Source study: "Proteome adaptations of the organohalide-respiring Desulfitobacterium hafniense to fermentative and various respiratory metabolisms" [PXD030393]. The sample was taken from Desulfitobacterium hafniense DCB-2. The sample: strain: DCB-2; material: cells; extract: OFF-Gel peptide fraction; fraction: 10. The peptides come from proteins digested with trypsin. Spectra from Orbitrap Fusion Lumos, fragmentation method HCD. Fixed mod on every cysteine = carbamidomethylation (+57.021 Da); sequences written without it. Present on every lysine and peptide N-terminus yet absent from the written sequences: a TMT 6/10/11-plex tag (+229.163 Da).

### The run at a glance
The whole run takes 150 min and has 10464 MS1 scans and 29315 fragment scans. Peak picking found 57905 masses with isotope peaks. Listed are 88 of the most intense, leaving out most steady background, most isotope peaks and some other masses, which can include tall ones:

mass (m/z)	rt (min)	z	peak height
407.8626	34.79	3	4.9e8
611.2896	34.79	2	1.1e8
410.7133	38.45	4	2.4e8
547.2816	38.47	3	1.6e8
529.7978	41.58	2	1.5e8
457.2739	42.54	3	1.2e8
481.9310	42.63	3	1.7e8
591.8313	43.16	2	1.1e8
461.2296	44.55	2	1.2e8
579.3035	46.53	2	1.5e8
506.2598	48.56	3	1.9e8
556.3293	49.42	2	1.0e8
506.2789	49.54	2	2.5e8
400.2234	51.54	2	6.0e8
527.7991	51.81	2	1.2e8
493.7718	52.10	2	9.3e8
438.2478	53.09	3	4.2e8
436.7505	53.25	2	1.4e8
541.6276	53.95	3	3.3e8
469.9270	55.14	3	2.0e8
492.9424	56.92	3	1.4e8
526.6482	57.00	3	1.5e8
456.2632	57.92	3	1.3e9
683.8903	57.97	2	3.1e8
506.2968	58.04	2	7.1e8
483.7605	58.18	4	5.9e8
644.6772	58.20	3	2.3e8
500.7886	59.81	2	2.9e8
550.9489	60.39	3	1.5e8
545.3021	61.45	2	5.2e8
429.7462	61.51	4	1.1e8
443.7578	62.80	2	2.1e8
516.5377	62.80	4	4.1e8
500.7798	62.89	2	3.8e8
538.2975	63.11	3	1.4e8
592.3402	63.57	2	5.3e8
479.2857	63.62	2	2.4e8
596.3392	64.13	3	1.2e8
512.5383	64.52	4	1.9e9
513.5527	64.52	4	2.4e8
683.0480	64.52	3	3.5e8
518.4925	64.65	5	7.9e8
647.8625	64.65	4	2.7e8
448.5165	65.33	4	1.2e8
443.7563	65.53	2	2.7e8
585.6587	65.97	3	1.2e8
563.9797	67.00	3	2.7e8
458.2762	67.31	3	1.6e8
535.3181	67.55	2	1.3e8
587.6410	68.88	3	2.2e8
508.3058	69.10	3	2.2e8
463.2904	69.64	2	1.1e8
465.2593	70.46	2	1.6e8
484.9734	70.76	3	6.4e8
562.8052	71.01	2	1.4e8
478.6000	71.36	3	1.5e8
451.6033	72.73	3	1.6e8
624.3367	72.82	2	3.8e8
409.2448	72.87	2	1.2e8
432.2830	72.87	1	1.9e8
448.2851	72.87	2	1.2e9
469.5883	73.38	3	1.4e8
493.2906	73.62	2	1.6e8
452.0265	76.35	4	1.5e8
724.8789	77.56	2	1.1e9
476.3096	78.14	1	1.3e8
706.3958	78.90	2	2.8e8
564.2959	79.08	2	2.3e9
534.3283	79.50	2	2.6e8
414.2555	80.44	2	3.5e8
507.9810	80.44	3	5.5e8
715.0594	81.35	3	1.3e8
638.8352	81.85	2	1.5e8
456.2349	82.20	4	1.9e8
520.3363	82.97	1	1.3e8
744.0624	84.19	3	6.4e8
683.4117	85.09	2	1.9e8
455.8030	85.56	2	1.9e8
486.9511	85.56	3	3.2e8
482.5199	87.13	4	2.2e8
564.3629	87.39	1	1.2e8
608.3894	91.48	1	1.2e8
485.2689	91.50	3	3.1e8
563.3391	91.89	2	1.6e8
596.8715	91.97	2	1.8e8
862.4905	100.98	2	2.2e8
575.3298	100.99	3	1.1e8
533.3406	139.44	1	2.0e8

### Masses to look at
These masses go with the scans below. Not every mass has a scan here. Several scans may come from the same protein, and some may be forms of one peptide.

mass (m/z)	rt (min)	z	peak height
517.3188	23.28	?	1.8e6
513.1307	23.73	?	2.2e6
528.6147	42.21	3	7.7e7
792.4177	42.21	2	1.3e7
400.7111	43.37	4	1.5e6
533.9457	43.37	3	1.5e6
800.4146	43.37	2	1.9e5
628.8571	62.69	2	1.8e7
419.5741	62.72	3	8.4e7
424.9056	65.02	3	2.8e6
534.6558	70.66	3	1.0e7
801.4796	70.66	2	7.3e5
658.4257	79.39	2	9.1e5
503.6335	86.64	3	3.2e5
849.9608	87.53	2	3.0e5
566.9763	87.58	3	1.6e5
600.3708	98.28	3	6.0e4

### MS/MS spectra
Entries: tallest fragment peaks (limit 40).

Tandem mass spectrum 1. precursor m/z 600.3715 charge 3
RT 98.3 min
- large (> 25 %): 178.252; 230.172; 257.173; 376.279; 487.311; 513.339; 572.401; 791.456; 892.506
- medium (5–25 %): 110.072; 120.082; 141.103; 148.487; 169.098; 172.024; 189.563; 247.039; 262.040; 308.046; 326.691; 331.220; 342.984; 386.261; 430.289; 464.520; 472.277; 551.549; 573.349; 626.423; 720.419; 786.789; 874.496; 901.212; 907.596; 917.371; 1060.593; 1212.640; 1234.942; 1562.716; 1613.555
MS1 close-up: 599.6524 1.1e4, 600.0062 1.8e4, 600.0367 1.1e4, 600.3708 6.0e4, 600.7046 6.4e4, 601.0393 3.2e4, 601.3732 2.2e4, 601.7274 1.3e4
Best hit: ELTFATPAILHK (firm, 98%)
Annotated peaks: 110.07: H immonium; 120.08: F immonium; 141.10: int(PA-CO); 169.10: int(PA); 230.17: whole tag; 257.17: y2++; 331.22: a1+; 376.28: y1+; 513.34: y2+; 573.35: b3+; 626.42: y3+; 720.42: b4+; 791.46: b5+; 874.50: b6-H2O+; 892.51: b6+; 907.60: y6+; 1060.59: b8+

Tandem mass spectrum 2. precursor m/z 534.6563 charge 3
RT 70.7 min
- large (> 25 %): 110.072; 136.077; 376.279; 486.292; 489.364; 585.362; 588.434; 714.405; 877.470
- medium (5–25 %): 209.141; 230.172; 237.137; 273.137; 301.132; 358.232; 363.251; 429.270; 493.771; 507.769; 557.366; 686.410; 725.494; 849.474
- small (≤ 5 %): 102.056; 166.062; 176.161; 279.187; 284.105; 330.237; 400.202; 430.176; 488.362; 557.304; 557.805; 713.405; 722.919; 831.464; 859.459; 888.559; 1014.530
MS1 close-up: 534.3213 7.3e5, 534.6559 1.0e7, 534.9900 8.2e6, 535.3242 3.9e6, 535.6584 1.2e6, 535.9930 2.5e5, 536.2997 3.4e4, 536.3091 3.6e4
Best hit: QAGVEYHVLK (firm, 99%)
Annotated peaks: 102.06: E immonium; 110.07: H immonium; 136.08: Y immonium; 209.14: int(HV-CO); 230.17: whole tag; 237.14: int(HV); 273.14: int(YH-CO); 301.13: int(YH); 330.24: a1+; 358.23: b1+; 363.25: y4++; 376.28: y1+; 400.20: int(YHV); 429.27: b2+; 430.18: int(EYH); 486.29: b3+; 489.36: y2+; 507.77: b7++; 557.30: b8++; 557.37: a4+; 557.81: b8++ isotope; 585.36: b4+; 588.43: y3+; 686.41: a5+; 714.41: b5+; 725.49: y4+; 849.47: a6+; 859.46: b6-H2O+; 877.47: b6+; 888.56: y5+; 1014.53: b7+

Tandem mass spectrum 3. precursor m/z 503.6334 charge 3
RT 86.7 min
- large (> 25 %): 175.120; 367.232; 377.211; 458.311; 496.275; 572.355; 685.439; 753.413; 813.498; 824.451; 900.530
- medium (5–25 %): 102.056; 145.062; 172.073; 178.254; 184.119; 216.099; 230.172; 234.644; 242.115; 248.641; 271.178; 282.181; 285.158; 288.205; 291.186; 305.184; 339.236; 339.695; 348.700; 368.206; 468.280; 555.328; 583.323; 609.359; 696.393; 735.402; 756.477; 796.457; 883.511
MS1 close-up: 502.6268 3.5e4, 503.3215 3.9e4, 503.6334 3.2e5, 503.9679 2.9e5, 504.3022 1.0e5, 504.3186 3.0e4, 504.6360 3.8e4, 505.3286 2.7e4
Best hit: HELSGALNGLLR (firm, 99%)
Annotated peaks: 102.06: E immonium; 145.06: int(SG); 172.07: int(NG); 175.12: y1+; 184.12: b1++; 216.10: int(SGA); 230.17: whole tag; 248.64: b2++; 271.18: y2-NH3+; 285.16: int(LNG); 288.21: y2+; 305.18: b3++; 339.24: a1+; 339.70: b4-H2O++; 348.70: b4++; 367.23: b1+; 368.21: b5-H2O++; 377.21: b5++; 458.31: y4+; 468.28: a2+; 496.28: b2+; 555.33: y5-NH3+; 572.36: y5+; 609.36: b3+; 685.44: y6+; 696.39: b4+; 735.40: b5-H2O+; 753.41: b5+; 756.48: y7+; 796.46: a6+; 813.50: y8+; 824.45: b6+; 883.51: y9-NH3+; 900.53: y9+

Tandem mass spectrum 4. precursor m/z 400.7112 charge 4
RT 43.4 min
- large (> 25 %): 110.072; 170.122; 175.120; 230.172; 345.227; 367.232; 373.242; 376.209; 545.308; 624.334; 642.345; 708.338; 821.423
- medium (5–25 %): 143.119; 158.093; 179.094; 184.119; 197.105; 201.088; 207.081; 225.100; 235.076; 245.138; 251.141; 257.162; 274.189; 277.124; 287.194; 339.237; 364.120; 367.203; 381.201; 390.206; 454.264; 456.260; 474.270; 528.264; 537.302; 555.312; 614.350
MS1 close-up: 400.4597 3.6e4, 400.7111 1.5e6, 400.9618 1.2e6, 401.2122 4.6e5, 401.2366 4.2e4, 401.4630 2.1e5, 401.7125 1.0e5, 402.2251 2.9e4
Best hit: HSTSHLM(diox)AEAVR (good, 90%)
Annotated peaks: 110.07: H immonium; 158.09: y1-NH3+; 175.12: y1+; 184.12: b1++; 197.11: int(SH-CO); 201.09: int(AE); 207.08: int(M(diox)A-CO); 225.10: int(SH); 230.17: whole tag; 235.08: int(M(diox)A); 257.16: y2-NH3+; 274.19: y2+; 277.12: int(LM(diox)); 339.24: a1+; 345.23: y3+; 364.12: int(M(diox)AE); 367.23: b1+; 381.20: b5-H2O++; 390.21: b5++; 454.26: b2+; 456.26: y4-H2O+; 474.27: y4+; 528.26: b7++; 537.30: b3-H2O+; 545.31: y5+; 555.31: b3+; 614.35: a4+; 624.33: b4-H2O+; 642.35: b4+; 708.34: y6+; 821.42: y7+

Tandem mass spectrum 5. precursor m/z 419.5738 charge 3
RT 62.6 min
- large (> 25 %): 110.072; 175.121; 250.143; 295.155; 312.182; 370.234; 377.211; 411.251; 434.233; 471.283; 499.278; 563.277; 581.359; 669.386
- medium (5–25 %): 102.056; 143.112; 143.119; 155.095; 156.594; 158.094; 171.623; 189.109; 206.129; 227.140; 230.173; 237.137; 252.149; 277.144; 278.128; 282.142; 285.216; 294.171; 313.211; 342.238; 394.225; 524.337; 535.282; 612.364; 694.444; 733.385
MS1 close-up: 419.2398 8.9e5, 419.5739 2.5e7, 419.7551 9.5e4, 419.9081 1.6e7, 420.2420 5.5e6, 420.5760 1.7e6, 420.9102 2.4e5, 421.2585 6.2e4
Best hit: M(ox)GELGLVHR (firm, 99%)
Annotated peaks: 102.06: E immonium; 110.07: H immonium; 156.59: y2++; 158.09: y1-NH3+; 175.12: y1+; 206.13: y3++; 230.17: whole tag; 237.14: int(VH); 294.17: y2-H2O+; 295.16: y2-NH3+; 312.18: y2+; 370.23: b2-CH4SO+; 377.21: b1+; 394.23: y3-NH3+; 411.25: y3+; 434.23: b2+; 499.28: b3-CH4SO+; 524.34: y4+; 535.28: a3+; 563.28: b3+; 581.36: y5+; 612.36: b4-CH4SO+; 669.39: b5-CH4SO+; 694.44: y6+; 733.39: b5+

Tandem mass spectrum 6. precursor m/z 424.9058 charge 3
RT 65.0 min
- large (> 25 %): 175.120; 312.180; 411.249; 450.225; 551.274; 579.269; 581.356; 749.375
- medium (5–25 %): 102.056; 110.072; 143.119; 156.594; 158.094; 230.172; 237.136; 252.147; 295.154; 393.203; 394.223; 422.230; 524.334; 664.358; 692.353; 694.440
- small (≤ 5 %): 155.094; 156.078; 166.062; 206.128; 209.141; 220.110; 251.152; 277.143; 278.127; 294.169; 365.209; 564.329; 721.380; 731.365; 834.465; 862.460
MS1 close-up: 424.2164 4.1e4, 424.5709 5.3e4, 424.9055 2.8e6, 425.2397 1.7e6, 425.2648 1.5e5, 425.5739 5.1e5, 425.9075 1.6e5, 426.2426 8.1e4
Against scan 5, the neutral mass is about 16.00 Da heavier. Shared peaks include that scan's y1+, y2+, y2++, y3+, y3++, y4+, y5+ and y6+. Moved by the same mass: scan 5's b1+ to 393.20, b2+ to 450.23, b3+ to 579.27, b5+ to 749.38.
Best hit: M(diox)GELGLVHR (good, 90%)
Annotated peaks: 102.06: E immonium; 110.07: H immonium; 156.59: y2++; 158.09: y1-NH3+; 175.12: y1+; 206.13: y3++; 209.14: int(VH-CO); 230.17: whole tag; 237.14: int(VH); 294.17: y2-H2O+; 295.15: y2-NH3+; 312.18: y2+; 365.21: a1+; 393.20: b1+; 394.22: y3-NH3+; 411.25: y3+; 422.23: a2+; 450.23: b2+; 524.33: y4+; 551.27: a3+; 564.33: y5-NH3+; 579.27: b3+; 581.36: y5+; 664.36: a4+; 692.35: b4+; 694.44: y6+; 721.38: a5+; 731.37: b5-H2O+; 749.38: b5+; 834.47: a6+; 862.46: b6+

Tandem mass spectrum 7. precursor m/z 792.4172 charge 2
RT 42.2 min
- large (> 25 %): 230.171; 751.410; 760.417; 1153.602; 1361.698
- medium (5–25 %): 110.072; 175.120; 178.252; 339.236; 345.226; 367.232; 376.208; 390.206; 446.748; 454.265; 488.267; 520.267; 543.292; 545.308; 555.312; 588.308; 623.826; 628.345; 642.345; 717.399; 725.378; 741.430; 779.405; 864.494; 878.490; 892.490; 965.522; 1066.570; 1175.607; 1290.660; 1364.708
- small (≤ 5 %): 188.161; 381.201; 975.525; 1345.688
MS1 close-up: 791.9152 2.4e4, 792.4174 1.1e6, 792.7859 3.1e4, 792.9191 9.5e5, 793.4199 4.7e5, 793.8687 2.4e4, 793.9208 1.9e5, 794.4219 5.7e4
Relative to scan 4, the neutral mass is about 16.00 Da lighter. Recurring here: scan 4's b1+, b2+, b3+, b4+, y1+, y3+ and y5+. Shifted by that mass, divided by the ion's charge: that scan's b7++ to 520.27.
Best hit: HSTSHLM(ox)AEAVR (firm, 99%)
Annotated peaks: 110.07: H immonium; 175.12: y1+; 230.17: whole tag; 339.24: a1+; 345.23: y3+; 367.23: b1+; 446.75: b6++; 454.27: b2+; 520.27: b7++; 545.31: y5+; 555.31: b3+; 628.35: y6-CH4SO+; 642.35: b4+; 741.43: y7-CH4SO+; 751.41: a5+; 760.42: precursor-CH4SO++; 779.41: b5+; 864.49: a6+; 878.49: y8-CH4SO+; 892.49: b6+; 965.52: y9-CH4SO+; 975.53: b7-CH4SO+; 1066.57: y10-CH4SO+; 1153.60: y11-CH4SO+; 1175.61: b9-CH4SO+

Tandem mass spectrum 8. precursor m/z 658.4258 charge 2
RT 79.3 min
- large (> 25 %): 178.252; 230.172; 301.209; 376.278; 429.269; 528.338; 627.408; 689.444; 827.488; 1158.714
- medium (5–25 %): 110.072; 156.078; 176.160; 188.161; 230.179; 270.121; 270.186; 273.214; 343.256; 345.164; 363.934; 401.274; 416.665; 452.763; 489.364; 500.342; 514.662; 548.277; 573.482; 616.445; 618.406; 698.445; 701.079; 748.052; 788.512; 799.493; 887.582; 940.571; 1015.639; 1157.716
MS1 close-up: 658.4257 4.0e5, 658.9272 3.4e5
Best hit: AQVVAEIK (firm, 99%)
Annotated peaks: 230.17: whole tag; 273.21: a1+; 301.21: b1+; 376.28: y1+; 401.27: a2+; 429.27: b2+; 489.36: y2+; 500.34: a3+; 528.34: b3+; 618.41: y3+; 627.41: b4+; 689.44: y4+; 698.45: b5+; 788.51: y5+; 799.49: a6+; 827.49: b6+; 887.58: y6+; 940.57: b7+; 1015.64: y7+

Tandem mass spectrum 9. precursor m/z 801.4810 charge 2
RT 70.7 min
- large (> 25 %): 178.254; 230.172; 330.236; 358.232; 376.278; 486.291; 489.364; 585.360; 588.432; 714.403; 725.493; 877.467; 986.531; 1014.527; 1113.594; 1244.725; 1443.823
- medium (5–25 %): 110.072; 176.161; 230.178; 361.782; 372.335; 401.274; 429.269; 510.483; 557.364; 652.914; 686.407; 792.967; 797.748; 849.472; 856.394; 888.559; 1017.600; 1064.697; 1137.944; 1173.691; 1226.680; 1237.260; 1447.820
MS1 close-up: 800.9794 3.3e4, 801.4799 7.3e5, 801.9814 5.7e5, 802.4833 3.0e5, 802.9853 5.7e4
The same neutral mass as scan 2, in a different charge state and at about the same time. Shared peaks include that scan's b5+, b6+, b7+, y1+, y2+, y3+, y4+ and y5+.
Best hit: QAGVEYHVLK (firm, 99%)
Annotated peaks: 110.07: H immonium; 230.17: whole tag; 330.24: a1+; 358.23: b1+; 376.28: y1+; 401.27: a2+; 429.27: b2+; 486.29: b3+; 489.36: y2+; 557.36: a4+; 585.36: b4+; 588.43: y3+; 686.41: a5+; 714.40: b5+; 725.49: y4+; 792.97: precursor-NH3++; 849.47: a6+; 877.47: b6+; 888.56: y5+; 986.53: a7+; 1014.53: b7+; 1017.60: y6+; 1113.59: b8+; 1173.69: y8+; 1226.68: b9+; 1244.73: y9+

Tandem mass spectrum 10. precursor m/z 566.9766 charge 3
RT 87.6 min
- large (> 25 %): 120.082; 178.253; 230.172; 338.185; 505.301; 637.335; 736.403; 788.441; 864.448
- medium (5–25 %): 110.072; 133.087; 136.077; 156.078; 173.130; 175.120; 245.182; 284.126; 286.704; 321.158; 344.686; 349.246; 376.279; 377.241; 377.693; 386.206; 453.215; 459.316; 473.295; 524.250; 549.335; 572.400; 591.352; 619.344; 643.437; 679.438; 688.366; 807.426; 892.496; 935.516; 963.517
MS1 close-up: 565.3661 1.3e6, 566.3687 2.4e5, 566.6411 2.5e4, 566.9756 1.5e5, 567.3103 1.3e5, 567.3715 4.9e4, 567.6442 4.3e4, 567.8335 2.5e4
Best hit: FQNSTGVVLADYR (firm, 99%)
Annotated peaks: 120.08: F immonium; 136.08: Y immonium; 175.12: y1+; 230.17: whole tag; 321.16: y2-NH3+; 338.19: y2+; 349.25: a1+; 377.24: b1+; 453.22: y3+; 505.30: b2+; 524.25: y4+; 591.35: a3+; 619.34: b3+; 637.34: y5+; 688.37: b4-H2O+; 736.40: y6+; 807.43: b5+; 864.45: b6+; 892.50: y8+; 935.52: a7+; 963.52: b7+

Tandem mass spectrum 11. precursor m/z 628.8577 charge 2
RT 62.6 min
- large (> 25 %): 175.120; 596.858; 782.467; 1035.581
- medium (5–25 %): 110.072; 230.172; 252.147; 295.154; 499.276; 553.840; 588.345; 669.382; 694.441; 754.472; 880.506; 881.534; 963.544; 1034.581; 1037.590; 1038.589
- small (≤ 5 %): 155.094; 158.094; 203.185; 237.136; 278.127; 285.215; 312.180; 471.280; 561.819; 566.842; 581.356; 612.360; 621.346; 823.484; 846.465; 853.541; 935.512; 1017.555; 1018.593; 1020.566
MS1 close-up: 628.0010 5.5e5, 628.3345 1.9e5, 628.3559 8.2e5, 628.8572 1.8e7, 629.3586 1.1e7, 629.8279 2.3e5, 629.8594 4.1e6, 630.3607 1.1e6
The same neutral mass as scan 5, in a different charge state and at about the same time. The peaks in common include scan 5's y1+, y2+, y5+ and y6+.
Best hit: M(ox)GELGLVHR (firm, 99%)
Annotated peaks: 110.07: H immonium; 158.09: y1-NH3+; 175.12: y1+; 230.17: whole tag; 295.15: y2-NH3+; 312.18: y2+; 499.28: b3-CH4SO+; 581.36: y5+; 596.86: precursor-CH4SO++; 612.36: b4-CH4SO+; 669.38: b5-CH4SO+; 694.44: y6+; 782.47: b6-CH4SO+; 823.48: y7+; 846.47: b6+; 880.51: y8+; 881.53: b7-CH4SO+; 1018.59: b8-CH4SO+

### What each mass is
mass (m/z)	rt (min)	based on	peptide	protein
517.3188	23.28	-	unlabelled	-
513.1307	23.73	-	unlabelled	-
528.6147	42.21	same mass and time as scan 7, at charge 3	HSTSHLM(ox)AEAVR	thrS
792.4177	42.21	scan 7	HSTSHLM(ox)AEAVR	thrS
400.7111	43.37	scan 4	HSTSHLM(diox)AEAVR	thrS
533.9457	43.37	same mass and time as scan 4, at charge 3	HSTSHLM(diox)AEAVR	thrS
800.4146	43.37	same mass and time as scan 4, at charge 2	HSTSHLM(diox)AEAVR	thrS
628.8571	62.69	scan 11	M(ox)GELGLVHR	thrS
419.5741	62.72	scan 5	M(ox)GELGLVHR	thrS
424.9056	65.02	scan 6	M(diox)GELGLVHR	thrS
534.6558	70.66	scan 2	QAGVEYHVLK	rplJ
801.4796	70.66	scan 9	QAGVEYHVLK	rplJ
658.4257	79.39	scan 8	AQVVAEIK	rplJ
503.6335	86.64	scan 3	HELSGALNGLLR	thrS
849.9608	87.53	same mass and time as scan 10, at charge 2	FQNSTGVVLADYR	rplJ
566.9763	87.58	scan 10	FQNSTGVVLADYR	rplJ
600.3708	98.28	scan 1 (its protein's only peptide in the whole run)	ELTFATPAILHK	Amidohydrolase (B8FP90) (rests on one peptide)

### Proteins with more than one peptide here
- Scans 2, 8, 9 and 10: 3 peptides of Large ribosomal subunit protein uL10 (rplJ, B8G1V2). These scans cover residues 8-15, 18-30 and 46-55 of its 174 residues.
- Scans 3, 4, 5, 6, 7 and 11: 3 peptides of Threonine--tRNA ligase (thrS, B8FZH0). These scans cover residues 74-85 and 355-375 of its 639 residues.